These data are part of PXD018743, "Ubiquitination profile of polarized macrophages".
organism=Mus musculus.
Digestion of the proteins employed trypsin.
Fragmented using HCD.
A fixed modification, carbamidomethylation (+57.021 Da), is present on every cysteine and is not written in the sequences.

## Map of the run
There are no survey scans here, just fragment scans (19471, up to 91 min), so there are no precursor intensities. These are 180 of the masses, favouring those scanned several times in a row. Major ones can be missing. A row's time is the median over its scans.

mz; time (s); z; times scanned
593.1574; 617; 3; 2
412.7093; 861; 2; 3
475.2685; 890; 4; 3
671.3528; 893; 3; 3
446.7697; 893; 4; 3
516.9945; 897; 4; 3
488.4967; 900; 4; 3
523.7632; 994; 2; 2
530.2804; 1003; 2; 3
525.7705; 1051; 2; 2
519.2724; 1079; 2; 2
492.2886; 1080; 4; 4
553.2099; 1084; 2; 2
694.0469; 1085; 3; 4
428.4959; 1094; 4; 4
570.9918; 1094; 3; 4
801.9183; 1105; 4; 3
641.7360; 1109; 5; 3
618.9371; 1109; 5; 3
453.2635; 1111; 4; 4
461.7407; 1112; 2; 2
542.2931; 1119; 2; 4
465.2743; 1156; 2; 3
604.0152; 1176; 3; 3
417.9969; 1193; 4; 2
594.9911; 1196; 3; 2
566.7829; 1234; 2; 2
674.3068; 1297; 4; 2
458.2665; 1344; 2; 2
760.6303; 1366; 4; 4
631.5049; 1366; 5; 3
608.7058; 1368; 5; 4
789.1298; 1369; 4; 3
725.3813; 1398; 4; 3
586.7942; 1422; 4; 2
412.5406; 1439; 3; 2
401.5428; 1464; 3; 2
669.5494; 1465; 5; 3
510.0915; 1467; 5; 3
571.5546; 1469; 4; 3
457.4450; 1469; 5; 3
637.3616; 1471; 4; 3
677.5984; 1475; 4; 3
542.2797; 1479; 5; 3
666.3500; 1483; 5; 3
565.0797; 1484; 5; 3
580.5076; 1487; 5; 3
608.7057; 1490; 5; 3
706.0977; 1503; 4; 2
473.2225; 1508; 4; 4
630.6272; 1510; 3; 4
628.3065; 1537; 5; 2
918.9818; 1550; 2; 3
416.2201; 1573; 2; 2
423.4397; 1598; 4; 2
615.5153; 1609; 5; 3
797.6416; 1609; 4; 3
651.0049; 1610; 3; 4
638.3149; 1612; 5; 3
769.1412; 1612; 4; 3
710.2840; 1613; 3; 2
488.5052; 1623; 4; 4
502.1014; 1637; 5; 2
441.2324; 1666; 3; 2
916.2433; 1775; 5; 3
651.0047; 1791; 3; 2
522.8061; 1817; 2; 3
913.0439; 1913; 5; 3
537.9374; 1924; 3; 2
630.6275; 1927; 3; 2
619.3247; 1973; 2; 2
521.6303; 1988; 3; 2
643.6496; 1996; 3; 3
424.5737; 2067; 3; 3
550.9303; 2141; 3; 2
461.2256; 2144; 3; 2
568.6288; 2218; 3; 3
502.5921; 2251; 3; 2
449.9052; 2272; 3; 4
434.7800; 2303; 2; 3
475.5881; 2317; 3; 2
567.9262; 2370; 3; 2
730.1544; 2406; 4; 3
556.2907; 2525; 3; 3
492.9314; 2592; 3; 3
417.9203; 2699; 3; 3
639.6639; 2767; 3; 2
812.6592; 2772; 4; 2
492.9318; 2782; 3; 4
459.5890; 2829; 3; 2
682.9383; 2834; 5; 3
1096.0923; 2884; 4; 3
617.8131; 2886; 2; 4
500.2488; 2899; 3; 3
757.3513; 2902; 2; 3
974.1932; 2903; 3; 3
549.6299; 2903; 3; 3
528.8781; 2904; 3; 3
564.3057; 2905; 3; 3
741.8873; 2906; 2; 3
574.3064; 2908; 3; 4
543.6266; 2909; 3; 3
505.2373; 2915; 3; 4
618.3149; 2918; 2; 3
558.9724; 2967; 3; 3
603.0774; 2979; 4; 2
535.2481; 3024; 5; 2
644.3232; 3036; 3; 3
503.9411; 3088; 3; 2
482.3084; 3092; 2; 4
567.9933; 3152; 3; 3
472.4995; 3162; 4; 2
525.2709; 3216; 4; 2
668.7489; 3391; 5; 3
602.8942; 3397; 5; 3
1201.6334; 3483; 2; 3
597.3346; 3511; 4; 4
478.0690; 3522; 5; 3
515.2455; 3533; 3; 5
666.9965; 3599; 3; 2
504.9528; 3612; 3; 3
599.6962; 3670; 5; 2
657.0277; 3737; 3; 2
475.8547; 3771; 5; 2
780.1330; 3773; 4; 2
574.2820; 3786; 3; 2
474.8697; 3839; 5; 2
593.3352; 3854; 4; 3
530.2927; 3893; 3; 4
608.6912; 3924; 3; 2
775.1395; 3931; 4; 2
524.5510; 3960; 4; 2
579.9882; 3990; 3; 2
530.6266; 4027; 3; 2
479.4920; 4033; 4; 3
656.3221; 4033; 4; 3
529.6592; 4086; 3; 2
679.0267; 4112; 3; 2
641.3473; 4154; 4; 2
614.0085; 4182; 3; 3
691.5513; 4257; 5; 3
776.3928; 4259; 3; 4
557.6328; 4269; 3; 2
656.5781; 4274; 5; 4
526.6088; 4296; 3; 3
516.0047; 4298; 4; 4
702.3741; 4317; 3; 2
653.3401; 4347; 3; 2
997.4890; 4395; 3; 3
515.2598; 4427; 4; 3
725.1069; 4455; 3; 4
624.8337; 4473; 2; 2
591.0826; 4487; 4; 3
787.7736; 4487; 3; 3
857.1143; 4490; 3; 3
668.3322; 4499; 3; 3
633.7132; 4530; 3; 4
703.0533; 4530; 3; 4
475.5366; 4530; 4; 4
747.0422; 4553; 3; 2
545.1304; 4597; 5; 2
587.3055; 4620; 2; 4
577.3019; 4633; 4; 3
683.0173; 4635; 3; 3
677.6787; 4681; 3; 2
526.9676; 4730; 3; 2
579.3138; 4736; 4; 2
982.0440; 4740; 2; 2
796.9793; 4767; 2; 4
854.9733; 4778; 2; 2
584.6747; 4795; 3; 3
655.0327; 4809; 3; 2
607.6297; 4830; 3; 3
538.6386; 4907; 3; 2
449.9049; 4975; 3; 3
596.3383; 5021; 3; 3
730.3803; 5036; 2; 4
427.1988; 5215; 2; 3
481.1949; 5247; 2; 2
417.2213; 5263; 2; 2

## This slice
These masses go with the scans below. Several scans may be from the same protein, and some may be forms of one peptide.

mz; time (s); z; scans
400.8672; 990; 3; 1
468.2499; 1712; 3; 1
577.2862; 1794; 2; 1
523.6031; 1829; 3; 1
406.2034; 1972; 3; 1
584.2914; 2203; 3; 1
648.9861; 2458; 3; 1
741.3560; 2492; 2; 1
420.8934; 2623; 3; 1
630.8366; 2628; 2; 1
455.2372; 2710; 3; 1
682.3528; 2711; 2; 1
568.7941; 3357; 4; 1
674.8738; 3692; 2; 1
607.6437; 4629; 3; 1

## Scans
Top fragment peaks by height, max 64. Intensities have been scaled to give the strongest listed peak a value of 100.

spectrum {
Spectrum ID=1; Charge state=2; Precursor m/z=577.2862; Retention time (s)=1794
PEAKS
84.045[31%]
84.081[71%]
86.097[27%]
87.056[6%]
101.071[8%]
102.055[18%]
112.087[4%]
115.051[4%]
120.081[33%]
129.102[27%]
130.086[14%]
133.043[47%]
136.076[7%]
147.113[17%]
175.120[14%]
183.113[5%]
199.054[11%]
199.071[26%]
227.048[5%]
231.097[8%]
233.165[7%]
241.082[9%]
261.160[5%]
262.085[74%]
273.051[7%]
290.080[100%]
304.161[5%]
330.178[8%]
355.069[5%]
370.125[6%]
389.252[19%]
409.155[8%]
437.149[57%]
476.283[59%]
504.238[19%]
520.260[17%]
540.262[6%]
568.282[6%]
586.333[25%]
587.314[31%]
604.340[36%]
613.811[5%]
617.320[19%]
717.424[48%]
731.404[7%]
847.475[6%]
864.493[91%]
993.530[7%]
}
Putative IDs:
  CEFLQSK(gg)K - 99%
Source protein: Baculoviral IAP repeat-containing protein 1b (Naip2, Q9QUK4) (or a close relative)
Assignments:
b2	290.080
y6	864.493
a2	262.085
K-NH3 immonium	84.081
y3	476.283
b3	437.149
y5	717.424
a1	133.043
y4	604.340
F immonium	120.081
E-H2O immonium	84.045
y4-NH3	587.314
L/I immonium	86.097
y1-H2O	129.102
y4-H2O	586.333
b7++	504.238
y2	389.252
E immonium	102.055
y1	147.113
y1-NH3	130.086
SK(gg) internal	330.178
a3	409.155
Q immonium	101.071
FL-CO internal	233.165
y7	993.530
y6-NH3	847.475
p-H2O++	568.282
FL internal	261.160

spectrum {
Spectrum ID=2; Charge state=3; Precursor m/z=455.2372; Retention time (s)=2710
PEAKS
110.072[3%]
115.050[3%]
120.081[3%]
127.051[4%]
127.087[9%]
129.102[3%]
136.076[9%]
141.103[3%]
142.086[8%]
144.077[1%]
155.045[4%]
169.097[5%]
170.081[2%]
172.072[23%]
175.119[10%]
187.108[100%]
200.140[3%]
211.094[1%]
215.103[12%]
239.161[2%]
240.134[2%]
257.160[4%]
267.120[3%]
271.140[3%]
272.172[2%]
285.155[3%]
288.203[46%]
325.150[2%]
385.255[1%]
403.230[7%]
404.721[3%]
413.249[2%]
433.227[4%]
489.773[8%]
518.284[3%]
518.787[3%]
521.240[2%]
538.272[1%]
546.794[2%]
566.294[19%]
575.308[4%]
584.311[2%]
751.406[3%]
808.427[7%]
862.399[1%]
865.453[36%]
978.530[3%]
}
Putative IDs:
  DVGNIGK(gg)YDIR - 99%
Source protein: Baculoviral IAP repeat-containing protein 1b (Naip2, Q9QUK4) (or a close relative)
Assignments:
a2	187.108
y2	288.203
y6	865.453
GN internal	172.072
y4	566.294
b2	215.103
y1	175.119
Y immonium	136.076
y7++	489.773
y5	808.427
y3	403.230
y6++	433.227
y9++	575.308
GNI internal	285.155
y7	978.530
VGN internal	271.140
y5++	404.721
IGK(gg) internal	413.249
y8++	546.794
GN-CO internal	144.077

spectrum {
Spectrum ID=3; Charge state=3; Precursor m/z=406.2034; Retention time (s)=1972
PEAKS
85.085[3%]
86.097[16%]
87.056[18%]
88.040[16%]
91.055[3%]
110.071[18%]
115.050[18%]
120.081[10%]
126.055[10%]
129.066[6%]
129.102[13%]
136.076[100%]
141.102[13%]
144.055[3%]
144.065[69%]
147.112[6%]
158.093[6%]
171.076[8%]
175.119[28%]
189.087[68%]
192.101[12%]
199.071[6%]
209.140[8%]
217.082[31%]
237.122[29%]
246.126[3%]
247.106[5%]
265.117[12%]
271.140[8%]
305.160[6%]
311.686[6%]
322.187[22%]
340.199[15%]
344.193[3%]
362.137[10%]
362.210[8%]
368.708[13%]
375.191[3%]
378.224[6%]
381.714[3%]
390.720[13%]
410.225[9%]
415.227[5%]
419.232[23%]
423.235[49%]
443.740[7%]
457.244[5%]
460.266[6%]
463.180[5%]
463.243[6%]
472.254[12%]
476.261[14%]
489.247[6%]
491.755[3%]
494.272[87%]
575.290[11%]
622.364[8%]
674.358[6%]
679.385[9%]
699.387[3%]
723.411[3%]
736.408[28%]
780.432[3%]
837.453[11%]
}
Putative IDs:
  DTYTK(gg)ATFR - 99%
Source protein: Baculoviral IAP repeat-containing protein 1b (Naip2, Q9QUK4)
Assignments:
Y immonium	136.076
y4	494.272
a2	189.087
y3	423.235
b2	217.082
TY-CO internal	237.122
y1	175.119
y5	736.408
y6++	419.232
y2	322.187
a1	88.040
y4-H2O	476.261
y5++	368.708
TY internal	265.117
y6	837.453
b3-H2O	362.137
F immonium	120.081
y6-H2O++	410.225
y2-NH3	305.160
b2-H2O	199.071
y1-NH3	158.093
b4-H2O	463.180
TK(gg)A internal	415.227
TY-H2O internal	247.106
y7-H2O++	491.755
TK(gg) internal	344.193

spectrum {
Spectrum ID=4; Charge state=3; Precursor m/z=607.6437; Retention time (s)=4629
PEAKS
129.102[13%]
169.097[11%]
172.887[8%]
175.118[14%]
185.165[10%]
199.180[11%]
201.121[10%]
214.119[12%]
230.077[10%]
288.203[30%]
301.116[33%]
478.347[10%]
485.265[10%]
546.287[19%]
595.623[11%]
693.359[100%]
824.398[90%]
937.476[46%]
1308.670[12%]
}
Putative IDs: none found

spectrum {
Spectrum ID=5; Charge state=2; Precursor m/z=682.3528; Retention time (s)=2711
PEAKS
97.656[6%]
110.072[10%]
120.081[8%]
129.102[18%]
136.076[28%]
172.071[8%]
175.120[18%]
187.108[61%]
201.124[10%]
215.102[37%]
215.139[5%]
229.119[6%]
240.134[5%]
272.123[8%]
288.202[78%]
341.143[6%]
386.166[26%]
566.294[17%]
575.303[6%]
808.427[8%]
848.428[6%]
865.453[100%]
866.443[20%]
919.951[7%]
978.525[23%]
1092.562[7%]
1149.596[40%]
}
The same neutral mass as scan 2, at another charge and at about the same time. Recurring here: that scan's b2, y1, y2, y4, y5, y6, y7 and y9++.
Putative IDs:
  DVGNIGK(gg)YDIR - 99%
Source protein: Baculoviral IAP repeat-containing protein 1b (Naip2, Q9QUK4) (or a close relative)
Assignments:
y6	865.453
y2	288.202
a2	187.108
y9	1149.596
b2	215.102
Y immonium	136.076
b4	386.166
y7	978.525
y1	175.120
y4	566.294
DI-CO internal	201.124
b3	272.123
y5	808.427
GN internal	172.071
y8	1092.562
DI internal	229.119
y6-NH3	848.428
y9++	575.303

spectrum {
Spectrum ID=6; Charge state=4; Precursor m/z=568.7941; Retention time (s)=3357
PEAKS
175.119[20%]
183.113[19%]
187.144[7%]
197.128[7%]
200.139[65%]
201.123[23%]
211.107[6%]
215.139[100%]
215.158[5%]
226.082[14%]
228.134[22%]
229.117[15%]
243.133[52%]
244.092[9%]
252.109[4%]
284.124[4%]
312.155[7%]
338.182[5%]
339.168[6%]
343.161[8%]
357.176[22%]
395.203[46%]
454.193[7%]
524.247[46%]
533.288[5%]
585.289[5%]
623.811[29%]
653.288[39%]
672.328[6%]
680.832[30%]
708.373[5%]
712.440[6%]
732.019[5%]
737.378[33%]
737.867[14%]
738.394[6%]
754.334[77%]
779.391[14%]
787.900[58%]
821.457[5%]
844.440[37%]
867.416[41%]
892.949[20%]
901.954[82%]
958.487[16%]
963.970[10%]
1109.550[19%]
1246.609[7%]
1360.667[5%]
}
Putative IDs:
  LENLDLTLNHK(gg)ITEEGYR - 99%
Source protein: Baculoviral IAP repeat-containing protein 1b (Naip2, Q9QUK4)
Assignments:
a2	215.139
y14++	901.954
y6	754.334
NL-CO internal	200.139
y12++	787.900
b2	243.133
y4	524.247
y3	395.203
y7	867.416
y5	653.288
y13++	844.440
y11++	737.378
y10++	680.832
y9++	623.811
LD-CO internal	201.123
NL internal	228.134
b3	357.176
y1	175.119
y14-H2O++	892.949
y8	1109.550
y15++	958.487
LD internal	229.117
y12-NH3++	779.391
EN-H2O internal	226.082
EN internal	244.092
NLD internal	343.161
y9	1246.609
b3-H2O	339.168
y10-NH3++	672.328
b5	585.289
y10	1360.667
y2	338.182
NH internal	252.109

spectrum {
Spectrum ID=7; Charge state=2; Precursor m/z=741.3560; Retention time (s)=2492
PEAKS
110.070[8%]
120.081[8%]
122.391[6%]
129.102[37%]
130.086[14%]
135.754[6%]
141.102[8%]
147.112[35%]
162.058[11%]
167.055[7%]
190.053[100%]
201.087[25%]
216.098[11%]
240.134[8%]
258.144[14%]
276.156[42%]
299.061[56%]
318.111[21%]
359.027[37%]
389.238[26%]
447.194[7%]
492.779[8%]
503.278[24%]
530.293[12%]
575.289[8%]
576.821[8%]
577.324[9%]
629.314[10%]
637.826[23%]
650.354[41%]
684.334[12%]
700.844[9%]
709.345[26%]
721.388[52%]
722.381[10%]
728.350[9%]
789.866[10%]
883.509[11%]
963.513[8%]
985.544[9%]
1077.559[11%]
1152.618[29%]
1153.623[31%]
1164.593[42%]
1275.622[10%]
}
Putative IDs:
  (ac)-M(ox)QSNK(gg)AFNLEK - 99%
Source protein: Non-POU domain-containing octamer-binding protein (Nono, Q99K48)
Assignments:
b1	190.053
y6	721.388
y2	276.156
y9	1164.593
y5	650.354
y1-H2O	129.102
y1	147.112
y3	389.238
y4	503.278
y10-H2O++	637.826
b2	318.111
y2-H2O	258.144
y1-NH3	130.086
y8	1077.559
QS internal	216.098
a1	162.058
y10-NH3	1275.622
y7	963.513
F immonium	120.081
NK(gg)AF internal	575.289

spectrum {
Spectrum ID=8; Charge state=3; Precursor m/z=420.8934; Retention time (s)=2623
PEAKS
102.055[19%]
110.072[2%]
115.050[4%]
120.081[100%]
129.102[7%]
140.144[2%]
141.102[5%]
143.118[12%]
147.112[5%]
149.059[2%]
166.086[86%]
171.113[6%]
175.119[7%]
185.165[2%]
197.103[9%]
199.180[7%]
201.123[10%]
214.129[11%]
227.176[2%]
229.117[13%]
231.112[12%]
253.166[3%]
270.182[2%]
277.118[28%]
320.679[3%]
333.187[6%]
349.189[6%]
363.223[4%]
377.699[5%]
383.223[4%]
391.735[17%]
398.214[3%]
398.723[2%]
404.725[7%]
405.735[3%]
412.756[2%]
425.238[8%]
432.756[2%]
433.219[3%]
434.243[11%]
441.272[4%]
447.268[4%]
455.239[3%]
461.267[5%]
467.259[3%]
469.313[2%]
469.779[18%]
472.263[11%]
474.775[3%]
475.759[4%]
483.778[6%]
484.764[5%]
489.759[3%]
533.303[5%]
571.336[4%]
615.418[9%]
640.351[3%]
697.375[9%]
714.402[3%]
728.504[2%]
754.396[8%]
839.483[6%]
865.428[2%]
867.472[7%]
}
Putative IDs:
  GRPSGK(gg)GIVEF - 99%
Source protein: Non-POU domain-containing octamer-binding protein (Nono, Q99K48)
Assignments:
F immonium	120.081
y1	166.086
y2-H2O	277.118
E immonium	102.055
VE internal	229.117
GI-CO internal	143.118
b2	214.129
b8++	434.243
VE-CO internal	201.123
b6	697.375
b2-NH3	197.103
b7	754.396
b8-H2O++	425.238
b8	867.472
a8	839.483
GI internal	171.113
b6++	349.189
b9++	483.778
b7++	377.699
b5	455.239
b9-H2O++	474.775
b4	398.214
GIV internal	270.182

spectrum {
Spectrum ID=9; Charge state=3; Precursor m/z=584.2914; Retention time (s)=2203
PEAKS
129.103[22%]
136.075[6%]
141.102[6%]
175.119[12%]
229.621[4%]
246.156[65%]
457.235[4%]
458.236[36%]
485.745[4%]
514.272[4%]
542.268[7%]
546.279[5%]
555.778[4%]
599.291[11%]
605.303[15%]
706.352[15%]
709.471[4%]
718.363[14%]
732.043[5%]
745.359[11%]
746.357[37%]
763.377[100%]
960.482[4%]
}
Putative IDs:
  RQQEGFK(gg)GTFPDAR - 99%
Source protein: Non-POU domain-containing octamer-binding protein (Nono, Q99K48)
Assignments:
y7	763.377
y2	246.156
b6	746.357
y4	458.236
y6	706.352
y5	605.303
a6	718.363
y1	175.119
b5	599.291
y7-H2O	745.359
b4	542.268
a4	514.272
b7-H2O++	485.745
y4++	229.621

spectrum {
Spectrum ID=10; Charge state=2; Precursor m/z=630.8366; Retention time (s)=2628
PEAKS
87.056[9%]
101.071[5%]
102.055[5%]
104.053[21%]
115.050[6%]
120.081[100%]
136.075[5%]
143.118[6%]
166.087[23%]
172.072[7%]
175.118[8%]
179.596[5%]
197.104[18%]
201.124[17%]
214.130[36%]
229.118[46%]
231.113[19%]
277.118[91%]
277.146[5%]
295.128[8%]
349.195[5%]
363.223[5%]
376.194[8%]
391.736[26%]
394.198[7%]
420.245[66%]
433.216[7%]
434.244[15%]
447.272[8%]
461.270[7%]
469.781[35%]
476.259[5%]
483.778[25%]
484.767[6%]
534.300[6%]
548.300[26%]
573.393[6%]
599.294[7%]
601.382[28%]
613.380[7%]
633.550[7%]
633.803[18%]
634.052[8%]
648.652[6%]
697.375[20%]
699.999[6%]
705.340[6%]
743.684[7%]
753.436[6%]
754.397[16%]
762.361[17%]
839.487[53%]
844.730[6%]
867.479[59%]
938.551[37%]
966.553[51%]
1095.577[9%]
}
The same neutral mass as scan 8, in a different charge state and at about the same time. Recurring here: scan 8's b2, b6, b6++, b7, b8, b8++, b9++ and y1.
Putative IDs:
  GRPSGK(gg)GIVEF - 99%
Source protein: Non-POU domain-containing octamer-binding protein (Nono, Q99K48)
Assignments:
F immonium	120.081
y2-H2O	277.118
b8	867.479
a8	839.487
b9	966.553
VE internal	229.118
a9	938.551
b2	214.130
b10++	548.300
b9++	483.778
y1	166.087
b6	697.375
b2-NH3	197.104
VE-CO internal	201.124
b7	754.397
b8++	434.244
y2	295.128
y3	394.198
b6++	349.195
E immonium	102.055

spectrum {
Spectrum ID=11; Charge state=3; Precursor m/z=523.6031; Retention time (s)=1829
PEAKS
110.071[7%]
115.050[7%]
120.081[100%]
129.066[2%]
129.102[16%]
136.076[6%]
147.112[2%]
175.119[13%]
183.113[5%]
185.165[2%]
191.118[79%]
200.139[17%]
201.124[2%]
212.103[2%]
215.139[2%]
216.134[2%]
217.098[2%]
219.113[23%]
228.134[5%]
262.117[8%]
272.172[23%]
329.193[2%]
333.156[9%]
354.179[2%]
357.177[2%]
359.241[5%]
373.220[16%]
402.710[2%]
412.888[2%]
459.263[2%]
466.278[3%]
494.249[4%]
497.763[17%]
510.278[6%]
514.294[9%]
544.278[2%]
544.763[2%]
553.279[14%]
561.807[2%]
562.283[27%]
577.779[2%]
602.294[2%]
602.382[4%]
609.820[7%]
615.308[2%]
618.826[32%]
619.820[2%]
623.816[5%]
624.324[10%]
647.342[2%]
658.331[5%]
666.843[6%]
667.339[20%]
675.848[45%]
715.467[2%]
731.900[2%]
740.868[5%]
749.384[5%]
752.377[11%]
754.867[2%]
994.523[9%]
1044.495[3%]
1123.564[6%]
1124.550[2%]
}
Putative IDs:
  AFNLEK(gg)QNHTPR - 99%
Source protein: Non-POU domain-containing octamer-binding protein (Nono, Q99K48)
Assignments:
F immonium	120.081
a2	191.118
y10++	675.848
y9++	618.826
y8++	562.283
b2	219.113
y2	272.172
y10-NH3++	667.339
NL-CO internal	200.139
y7++	497.763
y3	373.220
y8-H2O++	553.279
y1	175.119
y6	752.377
y5	624.324
y7	994.523
b3	333.156
FN internal	262.117
H immonium	110.071
y9-H2O++	609.820
y10-H2O++	666.843
y4	510.278
y8	1123.564
NL internal	228.134
y11++	749.384
y11-NH3++	740.868
y9+++	412.888
NLE internal	357.177

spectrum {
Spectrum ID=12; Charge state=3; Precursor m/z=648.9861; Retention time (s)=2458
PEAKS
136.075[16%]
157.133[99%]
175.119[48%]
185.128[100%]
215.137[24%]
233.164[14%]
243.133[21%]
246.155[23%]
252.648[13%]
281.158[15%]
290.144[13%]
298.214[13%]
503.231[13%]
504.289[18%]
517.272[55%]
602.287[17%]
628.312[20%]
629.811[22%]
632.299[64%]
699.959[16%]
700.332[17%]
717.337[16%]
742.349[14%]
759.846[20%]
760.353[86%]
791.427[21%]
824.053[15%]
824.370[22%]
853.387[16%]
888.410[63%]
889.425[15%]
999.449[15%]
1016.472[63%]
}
Putative IDs:
  ALIEMEK(gg)QQQDQVDR - 99%
Source protein: Non-POU domain-containing octamer-binding protein (Nono, Q99K48)
Assignments:
b2	185.128
a2	157.133
y6	760.353
y5	632.299
y7	888.410
y8	1016.472
y4	517.272
y1	175.119
IE-CO internal	215.137
y9++	629.811
y12++	824.370
IE internal	243.133
y11++	759.846
y8-NH3	999.449
y6-H2O	742.349
y2	290.144
b3	298.214

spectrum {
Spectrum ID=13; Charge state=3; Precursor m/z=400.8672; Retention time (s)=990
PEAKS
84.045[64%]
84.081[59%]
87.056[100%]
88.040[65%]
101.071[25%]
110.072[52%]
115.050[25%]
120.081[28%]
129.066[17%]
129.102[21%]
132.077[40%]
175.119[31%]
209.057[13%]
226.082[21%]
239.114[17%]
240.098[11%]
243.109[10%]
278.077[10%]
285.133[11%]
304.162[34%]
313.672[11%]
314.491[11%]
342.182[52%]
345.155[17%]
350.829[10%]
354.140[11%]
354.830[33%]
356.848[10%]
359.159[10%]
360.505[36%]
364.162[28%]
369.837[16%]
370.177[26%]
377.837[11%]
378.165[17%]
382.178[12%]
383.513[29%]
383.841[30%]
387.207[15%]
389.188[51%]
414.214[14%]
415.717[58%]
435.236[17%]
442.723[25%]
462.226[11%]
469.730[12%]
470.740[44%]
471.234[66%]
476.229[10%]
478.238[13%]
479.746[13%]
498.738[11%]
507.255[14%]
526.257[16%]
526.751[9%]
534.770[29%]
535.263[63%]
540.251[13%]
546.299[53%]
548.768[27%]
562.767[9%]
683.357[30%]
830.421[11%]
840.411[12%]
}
Putative IDs:
  NQQFHK(gg)ER - 99%
Source protein: Non-POU domain-containing octamer-binding protein (Nono, Q99K48)
Assignments:
a1	87.056
y6-NH3++	471.234
E-H2O immonium	84.045
y7-NH3++	535.263
y5++	415.717
y3	546.299
y4++	342.182
H immonium	110.072
y6-H2O++	470.740
y2	304.162
y1	175.119
y4	683.357
y7-H2O++	534.770
F immonium	120.081
Q immonium	101.071
b2-NH3	226.082
y6++	479.746
y5	830.421
b3-NH3	354.140
FH internal	285.133
b2	243.109

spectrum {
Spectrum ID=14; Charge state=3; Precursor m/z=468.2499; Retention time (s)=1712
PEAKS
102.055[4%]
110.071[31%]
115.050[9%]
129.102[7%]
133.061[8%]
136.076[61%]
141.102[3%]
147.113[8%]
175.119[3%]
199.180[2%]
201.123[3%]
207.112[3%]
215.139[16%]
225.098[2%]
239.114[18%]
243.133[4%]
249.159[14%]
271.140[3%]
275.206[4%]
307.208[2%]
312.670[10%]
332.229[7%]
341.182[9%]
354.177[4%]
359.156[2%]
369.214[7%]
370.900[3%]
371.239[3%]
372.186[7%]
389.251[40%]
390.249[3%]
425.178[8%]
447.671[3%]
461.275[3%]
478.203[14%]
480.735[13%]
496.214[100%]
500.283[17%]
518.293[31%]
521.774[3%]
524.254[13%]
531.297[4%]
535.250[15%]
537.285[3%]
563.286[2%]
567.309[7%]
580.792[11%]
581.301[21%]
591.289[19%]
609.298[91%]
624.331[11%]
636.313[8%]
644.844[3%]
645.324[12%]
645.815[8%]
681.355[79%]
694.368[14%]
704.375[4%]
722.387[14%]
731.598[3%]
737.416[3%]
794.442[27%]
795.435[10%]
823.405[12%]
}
Putative IDs:
  HTEGAILYEK(gg)K - 99%
Source protein: SH2 domain-containing protein 3C (Sh2d3c, Q9QZS8)
Assignments:
b5	496.214
b6	609.298
y4	681.355
Y immonium	136.076
y2	389.251
H immonium	110.071
y3	518.293
y5	794.442
a6	581.301
b6-H2O	591.289
b2	239.114
y3-H2O	500.283
YEK(gg) internal	535.250
b5-H2O	478.203
b7	722.387
y10-H2O++	624.331
y4++	341.182
b4	425.178
y1	147.113
y1-H2O	129.102
EK(gg) internal	372.186
E immonium	102.055
EK(gg)-H2O internal	354.177
b7-H2O	704.375
y2-H2O	371.239
AILY internal	461.275
TEGA internal	359.156

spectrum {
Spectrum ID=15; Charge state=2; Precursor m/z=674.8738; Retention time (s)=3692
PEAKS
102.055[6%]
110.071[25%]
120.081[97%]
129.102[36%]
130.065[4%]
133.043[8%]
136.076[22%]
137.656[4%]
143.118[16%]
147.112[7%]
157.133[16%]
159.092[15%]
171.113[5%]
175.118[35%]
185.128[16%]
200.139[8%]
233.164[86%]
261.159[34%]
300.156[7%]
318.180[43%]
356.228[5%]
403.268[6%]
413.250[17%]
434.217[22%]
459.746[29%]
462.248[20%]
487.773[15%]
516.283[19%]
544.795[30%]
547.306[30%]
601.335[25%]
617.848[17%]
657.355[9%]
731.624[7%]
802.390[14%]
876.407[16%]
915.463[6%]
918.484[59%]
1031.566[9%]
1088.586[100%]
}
Putative IDs:
  FLGLK(gg)ELCVR - 99%
Source protein: Baculoviral IAP repeat-containing protein 1b (Naip2, Q9QUK4) (or a close relative)
Assignments:
y8	1088.586
F immonium	120.081
a2	233.164
y6	918.484
b3	318.180
y1	175.118
b2	261.159
y4	547.306
y8++	544.795
y6++	459.746
y9++	601.335
y3	434.217
y7++	516.283
b4-H2O	413.250
LG-CO internal	143.118
y7	1031.566
C(cam) immonium	133.043
E immonium	102.055
LG internal	171.113
LK(gg) internal	356.228

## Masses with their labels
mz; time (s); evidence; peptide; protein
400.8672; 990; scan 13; NQQFHK(gg)ER; Nono
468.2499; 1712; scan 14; HTEGAILYEK(gg)K; Sh2d3c
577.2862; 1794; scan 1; CEFLQSK(gg)K; Naip2 (or a close relative)
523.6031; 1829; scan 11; AFNLEK(gg)QNHTPR; Nono
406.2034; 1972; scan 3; DTYTK(gg)ATFR; Naip2
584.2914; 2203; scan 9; RQQEGFK(gg)GTFPDAR; Nono
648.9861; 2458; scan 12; ALIEMEK(gg)QQQDQVDR; Nono
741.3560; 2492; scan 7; (ac)-M(ox)QSNK(gg)AFNLEK; Nono
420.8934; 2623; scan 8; GRPSGK(gg)GIVEF; Nono
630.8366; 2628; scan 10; GRPSGK(gg)GIVEF; Nono
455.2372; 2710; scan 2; DVGNIGK(gg)YDIR; Naip2 (or a close relative)
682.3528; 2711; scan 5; DVGNIGK(gg)YDIR; Naip2 (or a close relative)
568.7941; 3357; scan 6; LENLDLTLNHK(gg)ITEEGYR; Naip2
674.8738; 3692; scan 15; FLGLK(gg)ELCVR; Naip2 (or a close relative)
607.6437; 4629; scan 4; unlabelled; -

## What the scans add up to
- Scans 1, 2, 3, 5, 6 and 15: 5 peptides of Baculoviral IAP repeat-containing protein 1b (Naip2, Q9QUK4). These scans cover residues 131-141, 224-231, 453-461, 1145-1154 and 1338-1355 of its 1447 residues. 3 of the peptides could also come from a close relative.
- Scans 7, 8, 9, 10, 11, 12 and 13: 6 peptides of Non-POU domain-containing octamer-binding protein (Nono, Q99K48). These scans cover residues 1-17, 187-197, 246-253, 275-289 and 367-380 of its 473 residues.